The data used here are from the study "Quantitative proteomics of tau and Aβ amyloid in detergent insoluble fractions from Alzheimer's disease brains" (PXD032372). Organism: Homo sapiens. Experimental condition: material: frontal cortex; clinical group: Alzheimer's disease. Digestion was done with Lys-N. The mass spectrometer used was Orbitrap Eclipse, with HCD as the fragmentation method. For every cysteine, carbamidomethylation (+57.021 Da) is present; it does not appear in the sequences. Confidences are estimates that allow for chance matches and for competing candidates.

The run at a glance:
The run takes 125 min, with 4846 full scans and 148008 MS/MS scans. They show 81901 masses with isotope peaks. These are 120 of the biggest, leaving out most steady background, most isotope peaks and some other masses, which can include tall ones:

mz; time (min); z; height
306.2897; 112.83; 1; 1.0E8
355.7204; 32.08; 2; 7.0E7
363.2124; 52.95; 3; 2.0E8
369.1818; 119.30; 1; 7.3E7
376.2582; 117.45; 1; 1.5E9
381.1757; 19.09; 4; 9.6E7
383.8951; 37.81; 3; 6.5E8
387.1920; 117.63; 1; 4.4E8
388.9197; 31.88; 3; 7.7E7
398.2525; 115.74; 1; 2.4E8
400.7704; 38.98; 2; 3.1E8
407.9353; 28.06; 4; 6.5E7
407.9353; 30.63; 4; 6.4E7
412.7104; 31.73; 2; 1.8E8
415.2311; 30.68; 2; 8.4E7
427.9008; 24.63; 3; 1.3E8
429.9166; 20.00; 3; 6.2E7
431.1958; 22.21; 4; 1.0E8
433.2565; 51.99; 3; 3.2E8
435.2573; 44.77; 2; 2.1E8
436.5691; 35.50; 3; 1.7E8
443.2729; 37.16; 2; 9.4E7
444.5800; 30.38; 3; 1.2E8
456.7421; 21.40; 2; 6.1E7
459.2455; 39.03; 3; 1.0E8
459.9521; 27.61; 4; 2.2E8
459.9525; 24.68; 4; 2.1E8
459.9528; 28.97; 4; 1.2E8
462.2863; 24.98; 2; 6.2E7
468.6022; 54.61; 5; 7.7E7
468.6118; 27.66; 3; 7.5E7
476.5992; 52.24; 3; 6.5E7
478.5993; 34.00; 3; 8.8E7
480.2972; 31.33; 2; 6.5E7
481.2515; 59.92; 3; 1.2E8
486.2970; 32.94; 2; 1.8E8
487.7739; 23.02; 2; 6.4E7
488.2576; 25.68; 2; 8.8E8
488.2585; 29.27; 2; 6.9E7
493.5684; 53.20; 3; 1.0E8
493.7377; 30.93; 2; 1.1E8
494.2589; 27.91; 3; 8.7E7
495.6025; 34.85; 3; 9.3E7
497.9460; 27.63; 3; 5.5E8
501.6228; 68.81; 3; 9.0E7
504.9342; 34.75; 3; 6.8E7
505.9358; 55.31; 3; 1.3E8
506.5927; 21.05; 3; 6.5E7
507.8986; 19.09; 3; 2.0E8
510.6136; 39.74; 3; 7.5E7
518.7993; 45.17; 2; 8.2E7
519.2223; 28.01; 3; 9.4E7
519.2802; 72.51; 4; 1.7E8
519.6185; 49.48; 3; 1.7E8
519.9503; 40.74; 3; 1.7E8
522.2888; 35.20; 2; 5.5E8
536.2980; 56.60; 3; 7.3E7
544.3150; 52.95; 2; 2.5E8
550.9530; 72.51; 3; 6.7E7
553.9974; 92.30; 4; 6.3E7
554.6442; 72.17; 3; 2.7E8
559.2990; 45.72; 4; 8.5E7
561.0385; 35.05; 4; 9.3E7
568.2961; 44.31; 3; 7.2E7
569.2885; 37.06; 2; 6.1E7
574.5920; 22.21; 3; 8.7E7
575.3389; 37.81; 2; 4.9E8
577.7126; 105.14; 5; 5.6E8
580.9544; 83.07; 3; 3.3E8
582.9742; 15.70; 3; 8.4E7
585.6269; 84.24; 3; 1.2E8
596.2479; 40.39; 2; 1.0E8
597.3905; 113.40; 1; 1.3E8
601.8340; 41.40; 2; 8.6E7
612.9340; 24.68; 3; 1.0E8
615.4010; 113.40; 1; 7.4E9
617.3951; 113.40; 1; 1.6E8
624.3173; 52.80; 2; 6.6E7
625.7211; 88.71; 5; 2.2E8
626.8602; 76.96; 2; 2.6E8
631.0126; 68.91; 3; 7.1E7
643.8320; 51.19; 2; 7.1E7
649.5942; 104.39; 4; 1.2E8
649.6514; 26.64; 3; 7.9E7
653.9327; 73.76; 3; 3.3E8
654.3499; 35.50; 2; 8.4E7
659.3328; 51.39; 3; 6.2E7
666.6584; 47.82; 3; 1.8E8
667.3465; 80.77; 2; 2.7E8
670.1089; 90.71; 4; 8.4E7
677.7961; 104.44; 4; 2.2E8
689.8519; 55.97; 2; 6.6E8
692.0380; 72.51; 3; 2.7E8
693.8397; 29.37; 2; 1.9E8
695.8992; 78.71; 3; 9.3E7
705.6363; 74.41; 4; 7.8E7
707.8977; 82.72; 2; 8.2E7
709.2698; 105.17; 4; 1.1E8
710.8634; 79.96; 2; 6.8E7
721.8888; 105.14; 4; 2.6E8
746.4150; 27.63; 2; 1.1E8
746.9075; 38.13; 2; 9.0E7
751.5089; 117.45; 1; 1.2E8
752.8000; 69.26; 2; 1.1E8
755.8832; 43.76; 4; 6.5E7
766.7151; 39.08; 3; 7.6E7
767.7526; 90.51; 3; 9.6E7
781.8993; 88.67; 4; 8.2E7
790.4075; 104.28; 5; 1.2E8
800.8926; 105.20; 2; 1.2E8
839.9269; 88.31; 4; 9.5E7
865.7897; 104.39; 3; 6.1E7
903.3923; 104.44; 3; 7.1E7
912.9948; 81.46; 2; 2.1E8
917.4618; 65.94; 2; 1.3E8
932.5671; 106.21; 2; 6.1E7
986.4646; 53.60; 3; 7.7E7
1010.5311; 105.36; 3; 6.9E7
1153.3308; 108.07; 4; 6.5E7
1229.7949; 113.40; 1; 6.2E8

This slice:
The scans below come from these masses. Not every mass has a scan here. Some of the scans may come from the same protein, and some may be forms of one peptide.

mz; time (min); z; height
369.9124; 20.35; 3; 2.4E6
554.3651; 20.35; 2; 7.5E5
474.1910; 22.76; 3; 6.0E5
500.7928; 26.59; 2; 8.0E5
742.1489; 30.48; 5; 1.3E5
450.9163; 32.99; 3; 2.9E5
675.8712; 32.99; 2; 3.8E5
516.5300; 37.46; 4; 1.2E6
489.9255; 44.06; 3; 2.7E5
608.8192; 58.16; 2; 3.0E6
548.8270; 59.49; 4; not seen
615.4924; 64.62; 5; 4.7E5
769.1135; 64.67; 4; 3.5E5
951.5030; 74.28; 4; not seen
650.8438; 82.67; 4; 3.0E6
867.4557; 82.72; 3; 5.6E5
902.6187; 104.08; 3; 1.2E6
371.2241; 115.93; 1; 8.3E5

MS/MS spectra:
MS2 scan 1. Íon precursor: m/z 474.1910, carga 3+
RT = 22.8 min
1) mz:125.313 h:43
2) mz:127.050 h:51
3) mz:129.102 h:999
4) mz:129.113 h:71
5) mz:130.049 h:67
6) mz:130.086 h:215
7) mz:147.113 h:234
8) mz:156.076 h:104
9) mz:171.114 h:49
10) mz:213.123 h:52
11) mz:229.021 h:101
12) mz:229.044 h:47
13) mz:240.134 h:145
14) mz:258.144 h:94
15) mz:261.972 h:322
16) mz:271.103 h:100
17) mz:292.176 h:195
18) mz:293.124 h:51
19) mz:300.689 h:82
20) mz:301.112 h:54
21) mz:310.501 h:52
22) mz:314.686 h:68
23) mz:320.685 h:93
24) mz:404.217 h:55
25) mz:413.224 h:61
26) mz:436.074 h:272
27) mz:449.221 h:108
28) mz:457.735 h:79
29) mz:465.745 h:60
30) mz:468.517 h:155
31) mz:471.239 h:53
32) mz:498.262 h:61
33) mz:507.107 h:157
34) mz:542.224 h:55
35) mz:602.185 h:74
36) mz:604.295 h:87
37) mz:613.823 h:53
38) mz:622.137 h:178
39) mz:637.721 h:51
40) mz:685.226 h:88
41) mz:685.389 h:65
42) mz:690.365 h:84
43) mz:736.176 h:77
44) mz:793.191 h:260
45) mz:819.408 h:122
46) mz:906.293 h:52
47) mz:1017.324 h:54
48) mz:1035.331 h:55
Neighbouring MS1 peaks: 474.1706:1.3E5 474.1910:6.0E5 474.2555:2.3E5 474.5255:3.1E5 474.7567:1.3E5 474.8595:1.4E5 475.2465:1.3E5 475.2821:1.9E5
Ions assigned: nothing assigned
Suggested sequence: unknown

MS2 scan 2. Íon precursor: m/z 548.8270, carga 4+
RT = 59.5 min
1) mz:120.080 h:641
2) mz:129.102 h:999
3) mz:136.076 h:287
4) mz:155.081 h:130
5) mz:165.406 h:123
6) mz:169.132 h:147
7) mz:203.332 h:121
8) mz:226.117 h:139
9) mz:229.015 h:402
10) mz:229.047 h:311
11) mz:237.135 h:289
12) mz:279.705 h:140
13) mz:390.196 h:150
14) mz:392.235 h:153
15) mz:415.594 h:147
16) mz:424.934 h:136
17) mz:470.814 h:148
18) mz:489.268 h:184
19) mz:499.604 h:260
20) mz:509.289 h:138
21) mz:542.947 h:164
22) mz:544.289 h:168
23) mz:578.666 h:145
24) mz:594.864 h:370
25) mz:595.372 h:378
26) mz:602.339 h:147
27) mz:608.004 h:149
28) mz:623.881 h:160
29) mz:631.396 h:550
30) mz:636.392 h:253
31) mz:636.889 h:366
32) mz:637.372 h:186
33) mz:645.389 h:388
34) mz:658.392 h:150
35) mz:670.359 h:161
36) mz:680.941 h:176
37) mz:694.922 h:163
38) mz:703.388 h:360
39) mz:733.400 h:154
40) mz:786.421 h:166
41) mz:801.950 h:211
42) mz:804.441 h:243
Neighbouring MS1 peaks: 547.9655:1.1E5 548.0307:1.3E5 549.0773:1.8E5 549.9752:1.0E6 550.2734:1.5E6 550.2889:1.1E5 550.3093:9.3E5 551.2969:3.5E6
Ions assigned:
y3 +ENK 390.196
y4 +V 489.268
y6 +TL 703.388
y7 +T 804.441
b11++ 594.864
b12++ +T 645.389
b13++ +V 694.922
y1-H2O 129.102
Suggested sequence: KRPPVLRAGVNTVTTLVENK
Estimated confidence: 0.90

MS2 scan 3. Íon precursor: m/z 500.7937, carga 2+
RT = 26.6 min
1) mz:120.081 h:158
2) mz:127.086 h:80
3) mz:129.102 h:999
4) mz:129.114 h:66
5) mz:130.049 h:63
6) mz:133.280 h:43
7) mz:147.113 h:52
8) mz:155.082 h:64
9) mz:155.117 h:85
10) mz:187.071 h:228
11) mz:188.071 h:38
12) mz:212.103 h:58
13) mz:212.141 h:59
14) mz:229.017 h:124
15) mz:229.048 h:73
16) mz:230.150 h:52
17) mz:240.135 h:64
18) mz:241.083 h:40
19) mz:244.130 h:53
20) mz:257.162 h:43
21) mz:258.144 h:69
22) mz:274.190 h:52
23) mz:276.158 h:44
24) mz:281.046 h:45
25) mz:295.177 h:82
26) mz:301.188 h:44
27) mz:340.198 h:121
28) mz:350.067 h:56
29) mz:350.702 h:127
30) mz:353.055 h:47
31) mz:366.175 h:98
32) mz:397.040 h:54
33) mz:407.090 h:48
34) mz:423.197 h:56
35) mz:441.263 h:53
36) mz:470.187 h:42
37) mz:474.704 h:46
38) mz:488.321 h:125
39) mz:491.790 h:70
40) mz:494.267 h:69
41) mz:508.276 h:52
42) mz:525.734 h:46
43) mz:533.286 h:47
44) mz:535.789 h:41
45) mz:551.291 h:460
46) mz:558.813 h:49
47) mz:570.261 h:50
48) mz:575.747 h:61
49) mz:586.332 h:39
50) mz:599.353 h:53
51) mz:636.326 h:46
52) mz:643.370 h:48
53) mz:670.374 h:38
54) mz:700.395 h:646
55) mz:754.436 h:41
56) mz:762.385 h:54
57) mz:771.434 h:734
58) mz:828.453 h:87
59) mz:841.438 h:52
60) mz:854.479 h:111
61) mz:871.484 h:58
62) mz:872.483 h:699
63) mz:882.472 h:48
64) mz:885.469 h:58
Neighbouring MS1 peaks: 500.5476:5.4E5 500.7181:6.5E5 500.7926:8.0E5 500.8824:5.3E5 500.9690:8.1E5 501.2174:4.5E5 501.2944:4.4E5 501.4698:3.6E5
Ions assigned:
y4 488.321
y6 +PD 700.395
y6++ 350.702
y7 +A 771.434
y8 +T 872.483
b2 +KT 230.150
b3 +A 301.188
b8++ 441.263
y8-H2O 854.479
b2-H2O 212.141
precursor-H2O++ 491.790
immonium R 129.114
Suggested sequence: KTAPDVLRT
Estimated confidence: 0.99

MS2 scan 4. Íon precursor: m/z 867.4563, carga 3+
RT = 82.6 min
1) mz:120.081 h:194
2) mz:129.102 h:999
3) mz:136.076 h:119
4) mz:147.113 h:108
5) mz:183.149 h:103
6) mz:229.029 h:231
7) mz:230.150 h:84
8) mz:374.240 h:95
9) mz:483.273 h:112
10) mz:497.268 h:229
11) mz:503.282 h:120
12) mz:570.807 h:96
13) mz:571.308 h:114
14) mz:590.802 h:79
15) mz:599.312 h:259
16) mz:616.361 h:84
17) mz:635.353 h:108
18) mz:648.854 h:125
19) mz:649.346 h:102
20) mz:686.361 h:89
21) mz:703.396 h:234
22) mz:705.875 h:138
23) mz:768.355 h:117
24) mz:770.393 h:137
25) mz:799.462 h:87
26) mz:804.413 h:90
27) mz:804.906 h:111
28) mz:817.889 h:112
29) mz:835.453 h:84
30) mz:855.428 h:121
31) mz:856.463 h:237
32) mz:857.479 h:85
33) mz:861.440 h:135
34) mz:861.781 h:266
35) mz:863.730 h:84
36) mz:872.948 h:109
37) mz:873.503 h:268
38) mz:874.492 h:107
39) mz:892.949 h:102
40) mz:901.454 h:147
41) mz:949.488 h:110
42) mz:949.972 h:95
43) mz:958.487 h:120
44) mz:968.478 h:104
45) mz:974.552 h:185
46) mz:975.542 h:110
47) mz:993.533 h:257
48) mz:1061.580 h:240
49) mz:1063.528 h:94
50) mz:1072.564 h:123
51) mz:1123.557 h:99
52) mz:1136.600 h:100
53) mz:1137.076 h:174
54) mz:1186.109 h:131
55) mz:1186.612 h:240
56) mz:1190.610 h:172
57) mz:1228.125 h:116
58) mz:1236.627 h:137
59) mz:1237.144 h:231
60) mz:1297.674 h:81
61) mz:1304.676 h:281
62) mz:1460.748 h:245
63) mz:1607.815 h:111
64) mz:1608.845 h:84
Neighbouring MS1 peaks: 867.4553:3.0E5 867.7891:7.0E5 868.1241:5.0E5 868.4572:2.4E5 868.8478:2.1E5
Ions assigned:
y1 +K 147.113
y3 +QV 374.240
y4 +E 503.282
y5 +L 616.361
y6 +S 703.396
y8 +GL 873.503
y9 +T 974.552
y10 +S 1061.580
y11 +E 1190.610
y12 +N 1304.676
y14 +GV 1460.748
y15 +F 1607.815
y15++ 804.413
y16++ +H 872.948
y17++ +G 901.454
y22++ 1186.109
y23++ +T 1236.627
b2 +KT 230.150
b6 686.361
b7 +L 799.462
b8 +G 856.463
b9 +H 993.533
b9++ 497.268
b10++ +F 570.807
b11++ +G 599.312
b12++ +V 648.854
b13++ +N 705.875
b14++ +E 770.393
b17++ +STG 892.949
b18++ +L 949.488
y1-H2O 129.102
y20-NH3++ 1063.528
y23-NH3++ 1228.125
b9-H2O 975.542
b10-NH3 1123.557
b11-NH3++ 590.802
b15-H2O++ 804.906
b16-H2O++ 855.428
precursor-H2O+++ 861.440
precursor-NH3+++ 861.781
immonium F 120.081
b10++ 13C 571.308
y22++ 13C 1186.612
Suggested sequence: KTVEEVLGHFGVNESTGLSLEQVK
Estimated confidence: 0.99

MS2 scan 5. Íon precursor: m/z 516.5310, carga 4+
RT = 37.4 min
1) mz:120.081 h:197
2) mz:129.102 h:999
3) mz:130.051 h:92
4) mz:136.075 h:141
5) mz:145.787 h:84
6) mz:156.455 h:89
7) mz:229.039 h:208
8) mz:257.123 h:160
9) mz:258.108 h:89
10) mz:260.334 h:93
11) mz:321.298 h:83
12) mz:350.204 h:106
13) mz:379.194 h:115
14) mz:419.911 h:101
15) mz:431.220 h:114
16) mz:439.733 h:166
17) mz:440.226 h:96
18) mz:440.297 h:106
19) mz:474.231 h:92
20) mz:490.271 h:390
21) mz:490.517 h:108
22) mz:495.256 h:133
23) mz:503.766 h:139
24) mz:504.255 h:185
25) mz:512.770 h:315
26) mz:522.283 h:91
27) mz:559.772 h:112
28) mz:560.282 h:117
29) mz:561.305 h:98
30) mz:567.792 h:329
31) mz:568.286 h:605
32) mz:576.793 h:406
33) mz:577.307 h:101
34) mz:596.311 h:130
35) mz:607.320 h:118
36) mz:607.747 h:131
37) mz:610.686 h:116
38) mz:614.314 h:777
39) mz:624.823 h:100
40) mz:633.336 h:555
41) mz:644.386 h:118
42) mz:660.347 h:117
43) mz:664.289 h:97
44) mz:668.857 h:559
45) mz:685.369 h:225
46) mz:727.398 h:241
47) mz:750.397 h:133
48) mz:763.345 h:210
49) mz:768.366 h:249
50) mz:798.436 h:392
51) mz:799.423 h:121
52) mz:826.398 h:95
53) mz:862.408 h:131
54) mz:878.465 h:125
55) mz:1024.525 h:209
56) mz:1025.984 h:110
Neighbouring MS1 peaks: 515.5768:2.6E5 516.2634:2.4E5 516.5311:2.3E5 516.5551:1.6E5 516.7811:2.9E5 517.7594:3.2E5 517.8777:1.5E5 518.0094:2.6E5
Ions assigned:
y6 768.366
y9 +GAK 1024.525
y9++ 512.770
y10++ +Q 576.793
y11++ +L 633.336
y12++ +A 668.857
y14+++ +DL 522.283
b5 614.314
b6 +L 727.398
b7 +A 798.436
y1-NH3 130.051
y2-H2O 257.123
y2-NH3 258.108
y7-H2O 878.465
y7-H2O++ 439.733
y7-NH3++ 440.226
y9-H2O++ 503.766
y9-NH3++ 504.255
y10-H2O++ 567.792
y10-NH3++ 568.286
y11-NH3++ 624.823
y12-NH3++ 660.347
b5-H2O 596.311
Suggested sequence: KELQDLALQGAKERAHQQ
Estimated confidence: 0.90

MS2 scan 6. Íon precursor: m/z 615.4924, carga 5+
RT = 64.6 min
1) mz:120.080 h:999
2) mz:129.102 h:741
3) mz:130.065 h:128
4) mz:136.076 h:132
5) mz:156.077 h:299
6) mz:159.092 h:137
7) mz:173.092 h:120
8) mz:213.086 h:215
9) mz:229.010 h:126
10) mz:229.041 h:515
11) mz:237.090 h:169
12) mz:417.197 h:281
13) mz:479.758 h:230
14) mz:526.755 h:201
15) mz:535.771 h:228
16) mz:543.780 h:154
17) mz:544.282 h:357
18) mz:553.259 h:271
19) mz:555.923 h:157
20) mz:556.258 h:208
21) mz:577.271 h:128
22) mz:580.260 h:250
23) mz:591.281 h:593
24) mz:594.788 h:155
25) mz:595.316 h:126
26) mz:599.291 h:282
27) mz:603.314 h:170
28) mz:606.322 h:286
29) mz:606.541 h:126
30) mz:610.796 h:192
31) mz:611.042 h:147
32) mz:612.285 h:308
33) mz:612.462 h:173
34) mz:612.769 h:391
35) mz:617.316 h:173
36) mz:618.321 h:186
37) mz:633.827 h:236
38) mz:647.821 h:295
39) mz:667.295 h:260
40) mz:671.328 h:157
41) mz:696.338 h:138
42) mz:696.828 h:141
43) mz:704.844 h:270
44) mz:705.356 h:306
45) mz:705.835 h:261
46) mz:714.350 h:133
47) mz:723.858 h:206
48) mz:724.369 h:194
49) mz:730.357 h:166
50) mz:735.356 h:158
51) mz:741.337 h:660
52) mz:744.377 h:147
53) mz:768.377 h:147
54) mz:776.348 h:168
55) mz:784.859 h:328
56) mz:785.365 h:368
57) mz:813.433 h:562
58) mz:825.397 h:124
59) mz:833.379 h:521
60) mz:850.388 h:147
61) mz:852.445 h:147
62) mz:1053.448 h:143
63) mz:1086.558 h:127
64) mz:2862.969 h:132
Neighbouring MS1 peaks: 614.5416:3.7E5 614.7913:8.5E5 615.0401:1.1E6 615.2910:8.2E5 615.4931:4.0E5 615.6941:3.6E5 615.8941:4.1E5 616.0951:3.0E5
Ions assigned:
y5 667.295
y12++ 741.337
y13++ +S 784.859
y14++ +P 833.379
y14+++ 555.923
b9++ 526.755
b10++ +E 591.281
b11++ +L 647.821
b12++ +N 704.844
y13-NH3++ 776.348
immonium F 120.080
y14+++ 13C 556.258
y13++ 13C 785.365
Suggested sequence: KAFTGREFDELNPSAQRDACLNARCF
Estimated confidence: 0.90

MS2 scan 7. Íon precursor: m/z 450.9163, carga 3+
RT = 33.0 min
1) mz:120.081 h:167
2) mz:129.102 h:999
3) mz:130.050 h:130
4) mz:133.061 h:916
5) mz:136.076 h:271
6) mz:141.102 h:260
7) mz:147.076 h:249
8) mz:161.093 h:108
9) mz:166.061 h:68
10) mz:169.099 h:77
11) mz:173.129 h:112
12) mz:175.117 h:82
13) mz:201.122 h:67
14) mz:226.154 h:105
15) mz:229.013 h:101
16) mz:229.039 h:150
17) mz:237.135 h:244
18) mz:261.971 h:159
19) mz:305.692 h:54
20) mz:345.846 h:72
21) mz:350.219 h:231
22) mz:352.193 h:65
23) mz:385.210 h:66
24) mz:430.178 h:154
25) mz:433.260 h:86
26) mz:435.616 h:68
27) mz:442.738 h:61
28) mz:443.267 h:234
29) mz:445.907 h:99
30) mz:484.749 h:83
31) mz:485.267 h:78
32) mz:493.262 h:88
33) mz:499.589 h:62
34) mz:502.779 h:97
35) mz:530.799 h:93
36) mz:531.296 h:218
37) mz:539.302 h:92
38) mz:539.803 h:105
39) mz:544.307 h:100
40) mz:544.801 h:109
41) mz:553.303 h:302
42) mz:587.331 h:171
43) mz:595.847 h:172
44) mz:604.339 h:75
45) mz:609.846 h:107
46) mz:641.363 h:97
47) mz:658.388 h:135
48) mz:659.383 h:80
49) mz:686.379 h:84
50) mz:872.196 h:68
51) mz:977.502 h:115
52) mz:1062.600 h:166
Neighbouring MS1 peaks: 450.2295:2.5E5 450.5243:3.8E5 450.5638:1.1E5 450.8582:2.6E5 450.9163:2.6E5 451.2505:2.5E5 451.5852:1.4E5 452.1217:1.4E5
Ions assigned:
y1 +N 133.061
y5 604.339
b2 +KP 226.154
b5 +ATS 485.267
b9++ 502.779
b10++ +T 553.303
b11++ +I 609.846
y6-NH3 686.379
immonium Y 136.076
Suggested sequence: KPATSYVRTTIN
Estimated confidence: 0.99

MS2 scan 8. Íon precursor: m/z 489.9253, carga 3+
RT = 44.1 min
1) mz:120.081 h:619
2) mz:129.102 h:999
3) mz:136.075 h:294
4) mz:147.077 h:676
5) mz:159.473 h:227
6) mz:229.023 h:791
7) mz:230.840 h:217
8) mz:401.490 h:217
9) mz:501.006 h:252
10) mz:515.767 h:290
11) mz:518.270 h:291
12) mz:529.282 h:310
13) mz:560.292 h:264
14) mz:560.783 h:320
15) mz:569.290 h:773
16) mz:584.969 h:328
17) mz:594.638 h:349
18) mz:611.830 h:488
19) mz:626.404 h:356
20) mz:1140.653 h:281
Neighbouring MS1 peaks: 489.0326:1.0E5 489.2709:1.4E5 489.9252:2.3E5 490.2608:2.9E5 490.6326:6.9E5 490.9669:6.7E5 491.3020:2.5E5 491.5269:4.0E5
Ions assigned:
y2 +AG 147.077
b2++ +KK 129.102
b4 +NM[Oxidation] 518.270
b10++ 569.290
b10-H2O++ 560.292
b10-NH3++ 560.783
immonium F 120.081
Suggested sequence: KKNM[Oxidation]LFSGTNIAAG
Estimated confidence: 0.90

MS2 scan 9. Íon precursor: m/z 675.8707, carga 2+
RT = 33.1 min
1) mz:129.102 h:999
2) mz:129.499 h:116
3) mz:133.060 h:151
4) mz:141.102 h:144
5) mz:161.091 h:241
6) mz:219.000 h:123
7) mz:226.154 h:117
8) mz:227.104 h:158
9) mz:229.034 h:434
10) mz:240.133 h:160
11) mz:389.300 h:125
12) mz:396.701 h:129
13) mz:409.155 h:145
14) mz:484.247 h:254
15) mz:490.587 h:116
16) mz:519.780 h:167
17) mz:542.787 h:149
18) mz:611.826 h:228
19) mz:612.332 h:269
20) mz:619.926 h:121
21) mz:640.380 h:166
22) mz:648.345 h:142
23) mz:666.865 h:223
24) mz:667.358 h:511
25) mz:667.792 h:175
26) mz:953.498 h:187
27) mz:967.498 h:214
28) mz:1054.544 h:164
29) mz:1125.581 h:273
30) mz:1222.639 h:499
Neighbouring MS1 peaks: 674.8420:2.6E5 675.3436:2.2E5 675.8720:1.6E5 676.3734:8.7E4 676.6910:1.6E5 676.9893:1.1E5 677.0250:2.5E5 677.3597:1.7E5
Ions assigned:
y1 +N 133.060
y8 953.498
y9 +T 1054.544
y10 +A 1125.581
y11 +P 1222.639
y11++ 611.826
b2 +KP 226.154
precursor-H2O++ 666.865
precursor-NH3++ 667.358
y11++ 13C 612.332
Suggested sequence: KPATSYVRTTIN
Estimated confidence: 0.99

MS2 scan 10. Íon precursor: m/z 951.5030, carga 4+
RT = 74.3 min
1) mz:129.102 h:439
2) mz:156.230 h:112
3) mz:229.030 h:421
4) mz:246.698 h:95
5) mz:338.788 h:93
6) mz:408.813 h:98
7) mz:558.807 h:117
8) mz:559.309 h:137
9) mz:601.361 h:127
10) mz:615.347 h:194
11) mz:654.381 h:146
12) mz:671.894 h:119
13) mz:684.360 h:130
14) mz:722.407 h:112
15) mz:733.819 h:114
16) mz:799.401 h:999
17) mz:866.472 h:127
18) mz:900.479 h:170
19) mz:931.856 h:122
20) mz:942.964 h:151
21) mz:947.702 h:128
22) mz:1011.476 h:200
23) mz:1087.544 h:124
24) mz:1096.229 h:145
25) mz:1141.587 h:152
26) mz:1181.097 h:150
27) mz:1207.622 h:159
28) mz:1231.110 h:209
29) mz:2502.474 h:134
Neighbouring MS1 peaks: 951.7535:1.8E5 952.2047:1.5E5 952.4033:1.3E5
Ions assigned:
y7 799.401
y9 +PD 1011.476
y11 +PV 1207.622
y20++ 1087.544
y23++ +TGE 1231.110
b10++ 558.807
b11++ +I 615.347
b12++ +L 671.894
b13++ +T 722.407
b10++ 13C 559.309
Suggested sequence: KSTTLRVDQSILTGESVSVIKHTDPVPDPRAVNQD
Estimated confidence: 0.60

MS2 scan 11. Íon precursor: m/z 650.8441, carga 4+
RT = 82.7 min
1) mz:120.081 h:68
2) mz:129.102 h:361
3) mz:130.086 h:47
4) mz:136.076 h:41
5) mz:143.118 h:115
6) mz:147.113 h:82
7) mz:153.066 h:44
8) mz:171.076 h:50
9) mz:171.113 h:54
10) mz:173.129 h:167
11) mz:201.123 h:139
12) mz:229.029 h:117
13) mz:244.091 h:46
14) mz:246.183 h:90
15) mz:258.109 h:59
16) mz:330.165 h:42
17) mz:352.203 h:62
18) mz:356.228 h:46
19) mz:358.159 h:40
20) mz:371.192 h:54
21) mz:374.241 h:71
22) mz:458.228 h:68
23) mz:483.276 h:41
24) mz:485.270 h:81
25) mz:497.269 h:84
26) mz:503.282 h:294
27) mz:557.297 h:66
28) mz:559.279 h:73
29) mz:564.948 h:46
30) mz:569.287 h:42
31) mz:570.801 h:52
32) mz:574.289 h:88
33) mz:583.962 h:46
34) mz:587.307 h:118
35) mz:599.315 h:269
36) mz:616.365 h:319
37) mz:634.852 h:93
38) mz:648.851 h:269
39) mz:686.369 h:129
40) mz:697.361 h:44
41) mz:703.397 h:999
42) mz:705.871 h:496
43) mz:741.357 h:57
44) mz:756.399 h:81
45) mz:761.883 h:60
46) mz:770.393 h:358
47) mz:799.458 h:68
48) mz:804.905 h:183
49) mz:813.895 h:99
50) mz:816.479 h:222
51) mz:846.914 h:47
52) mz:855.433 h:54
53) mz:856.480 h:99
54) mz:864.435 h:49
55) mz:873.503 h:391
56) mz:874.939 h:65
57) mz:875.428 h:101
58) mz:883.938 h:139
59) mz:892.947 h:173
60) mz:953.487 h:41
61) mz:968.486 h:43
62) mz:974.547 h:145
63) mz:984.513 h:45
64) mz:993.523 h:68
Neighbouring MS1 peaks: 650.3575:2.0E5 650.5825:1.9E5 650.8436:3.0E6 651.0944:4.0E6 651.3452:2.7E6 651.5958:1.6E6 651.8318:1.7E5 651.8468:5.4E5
Same neutral mass as scan 4, at another charge and at about the same time. The peaks in common include that scan's b17++, y1, y3, y4, y5, y6, y8 and y9.
Ions assigned:
y1 +K 147.113
y2 +V 246.183
y3 +Q 374.241
y4 +E 503.282
y5 +L 616.365
y6 +S 703.397
y6++ 352.203
y7 +L 816.479
y8 +G 873.503
y9 +T 974.547
b5 587.307
b6 +V 686.369
b7 +L 799.458
b8 +G 856.480
b9 +H 993.523
b9++ 497.269
b10++ +F 570.801
b11++ +G 599.315
b12++ +V 648.851
b13++ +N 705.871
b14++ +E 770.393
b15++ +S 813.895
b16++ +T 864.435
b17++ +G 892.947
y1-H2O 129.102
y1-NH3 130.086
y3-H2O 356.228
y4-H2O 485.270
b5-H2O 569.287
b13-NH3++ 697.361
b14-NH3++ 761.883
b15-H2O++ 804.905
b16-H2O++ 855.433
b17-H2O++ 883.938
int. LG-CO 143.118
int. LG 171.113
int. TV-CO 173.129
int. TV 201.123
int. NE 244.091
int. EQ 258.109
int. TVE 330.165
int. VEE 358.159
int. LEQ 371.192
immonium F 120.081
Suggested sequence: KTVEEVLGHFGVNESTGLSLEQVK
Estimated confidence: 0.99

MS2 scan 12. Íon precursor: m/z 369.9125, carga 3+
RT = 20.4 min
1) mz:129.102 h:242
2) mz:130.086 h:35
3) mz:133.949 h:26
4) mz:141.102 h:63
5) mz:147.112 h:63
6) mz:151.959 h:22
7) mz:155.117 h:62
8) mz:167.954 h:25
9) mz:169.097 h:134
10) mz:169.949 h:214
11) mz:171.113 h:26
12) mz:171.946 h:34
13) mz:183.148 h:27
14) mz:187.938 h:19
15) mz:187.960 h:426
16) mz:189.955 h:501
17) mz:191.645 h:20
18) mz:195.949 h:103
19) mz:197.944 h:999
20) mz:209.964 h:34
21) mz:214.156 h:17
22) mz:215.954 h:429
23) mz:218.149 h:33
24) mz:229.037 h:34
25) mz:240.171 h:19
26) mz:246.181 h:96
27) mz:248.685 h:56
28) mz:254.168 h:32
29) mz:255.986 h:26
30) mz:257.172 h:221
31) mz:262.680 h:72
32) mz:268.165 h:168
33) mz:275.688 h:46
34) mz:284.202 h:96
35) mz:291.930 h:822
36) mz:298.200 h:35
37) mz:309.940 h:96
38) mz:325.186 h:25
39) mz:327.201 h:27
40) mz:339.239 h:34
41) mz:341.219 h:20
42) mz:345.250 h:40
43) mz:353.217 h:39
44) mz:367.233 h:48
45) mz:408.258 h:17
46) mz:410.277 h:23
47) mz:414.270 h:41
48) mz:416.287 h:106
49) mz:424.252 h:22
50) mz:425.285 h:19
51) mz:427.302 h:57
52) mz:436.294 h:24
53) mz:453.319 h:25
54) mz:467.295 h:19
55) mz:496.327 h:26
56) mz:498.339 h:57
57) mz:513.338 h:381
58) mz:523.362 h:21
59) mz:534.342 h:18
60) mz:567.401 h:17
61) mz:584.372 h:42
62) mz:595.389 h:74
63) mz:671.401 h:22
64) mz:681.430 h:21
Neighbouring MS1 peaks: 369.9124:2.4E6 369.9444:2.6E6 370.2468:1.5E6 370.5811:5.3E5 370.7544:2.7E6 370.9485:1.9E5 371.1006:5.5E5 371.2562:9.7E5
Ions assigned:
y1 +K 147.112
y2 +V 246.181
y3 +V 345.250
y4 +A 416.287
y5 +P 513.338
y5++ 257.172
y6 +A 584.372
y7 +P 681.430
y7++ 341.219
b2++ +KK 129.102
b4 +VA 427.302
b4++ 214.156
b5++ +P 262.680
b6 +A 595.389
b6++ 298.200
y1-NH3 130.086
b2-NH3 240.171
b3-NH3 339.239
b4-NH3 410.277
b5-NH3++ 254.168
int. VAP 268.165
int. PAVV 367.233
Suggested sequence: KKVAPAPAVVK
Estimated confidence: 0.99

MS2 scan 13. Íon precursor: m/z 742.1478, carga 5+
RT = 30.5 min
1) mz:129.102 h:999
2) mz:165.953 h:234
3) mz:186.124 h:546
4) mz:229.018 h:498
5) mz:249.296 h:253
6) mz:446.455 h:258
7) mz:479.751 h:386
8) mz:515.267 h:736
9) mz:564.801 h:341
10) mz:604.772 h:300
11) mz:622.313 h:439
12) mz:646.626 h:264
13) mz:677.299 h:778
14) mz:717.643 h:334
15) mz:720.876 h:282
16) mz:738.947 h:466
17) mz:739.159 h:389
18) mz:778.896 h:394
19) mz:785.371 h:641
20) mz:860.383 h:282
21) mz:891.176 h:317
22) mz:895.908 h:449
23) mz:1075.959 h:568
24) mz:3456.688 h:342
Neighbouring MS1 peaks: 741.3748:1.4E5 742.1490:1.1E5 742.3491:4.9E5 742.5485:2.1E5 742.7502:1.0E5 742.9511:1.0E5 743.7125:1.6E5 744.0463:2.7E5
Ions assigned:
y12++ 677.299
y20++ 1075.959
y20+++ 717.643
y25+++ 860.383
b2 +KG 186.124
b9++ 479.751
b10++ +A 515.267
b11++ +V 564.801
b12++ +D 622.313
b16++ 778.896
b24+++ 785.371
Suggested sequence: KGESRSEALAVDGAGKPGAEEAQDPEGKGEQEHSQQ
Estimated confidence: 0.60

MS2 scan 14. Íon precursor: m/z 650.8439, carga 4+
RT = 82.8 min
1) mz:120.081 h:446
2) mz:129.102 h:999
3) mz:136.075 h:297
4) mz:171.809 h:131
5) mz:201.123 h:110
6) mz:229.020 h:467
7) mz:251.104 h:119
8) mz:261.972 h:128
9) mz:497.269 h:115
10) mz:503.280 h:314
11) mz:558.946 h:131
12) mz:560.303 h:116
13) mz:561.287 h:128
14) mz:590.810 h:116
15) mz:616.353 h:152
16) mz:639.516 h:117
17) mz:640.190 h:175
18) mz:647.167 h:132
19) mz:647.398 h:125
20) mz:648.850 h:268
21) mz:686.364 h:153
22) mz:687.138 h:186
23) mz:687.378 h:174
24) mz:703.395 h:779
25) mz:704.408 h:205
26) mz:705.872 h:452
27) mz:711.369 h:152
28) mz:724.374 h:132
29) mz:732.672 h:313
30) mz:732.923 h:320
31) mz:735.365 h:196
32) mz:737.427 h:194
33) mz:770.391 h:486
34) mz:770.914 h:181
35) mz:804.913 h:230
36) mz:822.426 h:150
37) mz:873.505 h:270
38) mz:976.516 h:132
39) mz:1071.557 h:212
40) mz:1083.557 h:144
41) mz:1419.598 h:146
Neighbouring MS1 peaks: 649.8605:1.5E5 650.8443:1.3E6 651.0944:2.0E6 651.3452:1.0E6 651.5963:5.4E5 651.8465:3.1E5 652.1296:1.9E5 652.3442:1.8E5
Same neutral mass as scan 4, at another charge and at about the same time. Shared peaks include that scan's b6, b9++, b12++, b13++, b14++, y4, y6 and y8.
Ions assigned:
y4 503.280
y6 +SL 703.395
y8 +GL 873.505
b6 686.364
b9++ +LGH 497.269
b12++ +FGV 648.850
b13++ +N 705.872
b14++ +E 770.391
y1-H2O 129.102
b9-NH3 976.516
immonium F 120.081
Suggested sequence: KTVEEVLGHFGVNESTGLSLEQVK
Estimated confidence: 0.90

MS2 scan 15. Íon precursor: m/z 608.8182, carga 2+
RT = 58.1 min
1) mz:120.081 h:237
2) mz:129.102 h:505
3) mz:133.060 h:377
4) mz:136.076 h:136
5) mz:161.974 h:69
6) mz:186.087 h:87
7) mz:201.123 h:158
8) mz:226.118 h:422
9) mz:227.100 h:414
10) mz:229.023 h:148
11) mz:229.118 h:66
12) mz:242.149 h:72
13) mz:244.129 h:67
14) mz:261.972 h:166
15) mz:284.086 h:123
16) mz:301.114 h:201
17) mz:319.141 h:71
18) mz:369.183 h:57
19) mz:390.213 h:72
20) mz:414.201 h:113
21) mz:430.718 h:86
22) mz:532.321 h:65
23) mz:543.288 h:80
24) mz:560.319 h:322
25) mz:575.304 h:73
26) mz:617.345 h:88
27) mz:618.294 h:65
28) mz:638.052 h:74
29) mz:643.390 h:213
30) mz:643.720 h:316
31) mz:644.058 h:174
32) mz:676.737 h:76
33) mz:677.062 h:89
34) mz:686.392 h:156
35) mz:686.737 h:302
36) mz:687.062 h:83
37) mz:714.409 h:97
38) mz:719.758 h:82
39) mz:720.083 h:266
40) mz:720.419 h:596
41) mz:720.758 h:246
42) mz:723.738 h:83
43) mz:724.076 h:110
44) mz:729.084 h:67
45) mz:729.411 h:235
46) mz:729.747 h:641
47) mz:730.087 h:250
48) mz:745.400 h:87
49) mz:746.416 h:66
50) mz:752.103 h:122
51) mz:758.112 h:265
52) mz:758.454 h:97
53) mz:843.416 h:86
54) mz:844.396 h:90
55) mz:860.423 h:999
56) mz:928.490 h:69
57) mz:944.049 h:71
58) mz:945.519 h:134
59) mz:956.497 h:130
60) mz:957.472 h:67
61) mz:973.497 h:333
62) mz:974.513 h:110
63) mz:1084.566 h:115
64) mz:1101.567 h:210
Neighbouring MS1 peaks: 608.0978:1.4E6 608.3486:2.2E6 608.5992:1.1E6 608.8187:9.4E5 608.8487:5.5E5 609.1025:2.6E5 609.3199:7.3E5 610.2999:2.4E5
Ions assigned:
y2 +QP 244.129
b3 +KNF 390.213
b5 +GI 560.319
b6 +G 617.345
b7 +Q 745.400
b8 +D 860.423
b8++ 430.718
b9 +I 973.497
b10 +Q 1101.567
y2-NH3 227.100
y9-NH3 957.472
b2-NH3 226.118
b5-NH3 543.288
b9-NH3 956.497
a5 532.321
a9 945.519
int. GQD 301.114
int. NFG 319.141
int. IGQD 414.201
immonium F 120.081
Suggested sequence: KNFGIGQDIQP
Estimated confidence: 0.99

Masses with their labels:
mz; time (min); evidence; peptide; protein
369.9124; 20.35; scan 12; KKVAPAPAVVK; RPL7A
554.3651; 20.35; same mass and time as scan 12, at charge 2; KKVAPAPAVVK; RPL7A
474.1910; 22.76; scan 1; unknown; -
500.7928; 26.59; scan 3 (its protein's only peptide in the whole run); KTAPDVLRT; PTPRD (rests on one peptide)
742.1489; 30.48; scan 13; KGESRSEALAVDGAGKPGAEEAQDPEGKGEQEHSQQ (uncertain); CHGA, if the peptide is right
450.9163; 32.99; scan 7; KPATSYVRTTIN; RPL28
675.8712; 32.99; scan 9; KPATSYVRTTIN; RPL28
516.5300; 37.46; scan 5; KELQDLALQGAKERAHQQ; CHGA
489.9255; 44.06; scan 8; KKNM[Oxidation]LFSGTNIAAG; ATP2A2 (or a close relative)
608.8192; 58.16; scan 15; KNFGIGQDIQP; RPL7A
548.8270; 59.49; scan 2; KRPPVLRAGVNTVTTLVENK; RPL7A
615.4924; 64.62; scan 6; KAFTGREFDELNPSAQRDACLNARCF; ATP2A2
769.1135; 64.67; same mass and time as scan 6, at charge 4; KAFTGREFDELNPSAQRDACLNARCF; ATP2A2
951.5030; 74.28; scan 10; KSTTLRVDQSILTGESVSVIKHTDPVPDPRAVNQD (uncertain); ATP2A2, if the peptide is right
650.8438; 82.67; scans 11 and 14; KTVEEVLGHFGVNESTGLSLEQVK; ATP2A2
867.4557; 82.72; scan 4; KTVEEVLGHFGVNESTGLSLEQVK; ATP2A2
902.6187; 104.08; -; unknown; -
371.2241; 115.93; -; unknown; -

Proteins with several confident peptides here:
- Scans 2, 12 and 15: 3 peptides of Large ribosomal subunit protein eL8 (RPL7A, P62424). These scans cover residues 10-20, 37-47 and 131-150 of its 266 residues.
- Scans 4, 6, 8, 11 and 14: 3 peptides of Sarcoplasmic/endoplasmic reticulum calcium ATPase 2 (ATP2A2, P16615). These scans cover residues 7-30, 204-217 and 650-675 of its 1042 residues. 1 of the peptides could also come from a close relative. Scan 10 may belong here too.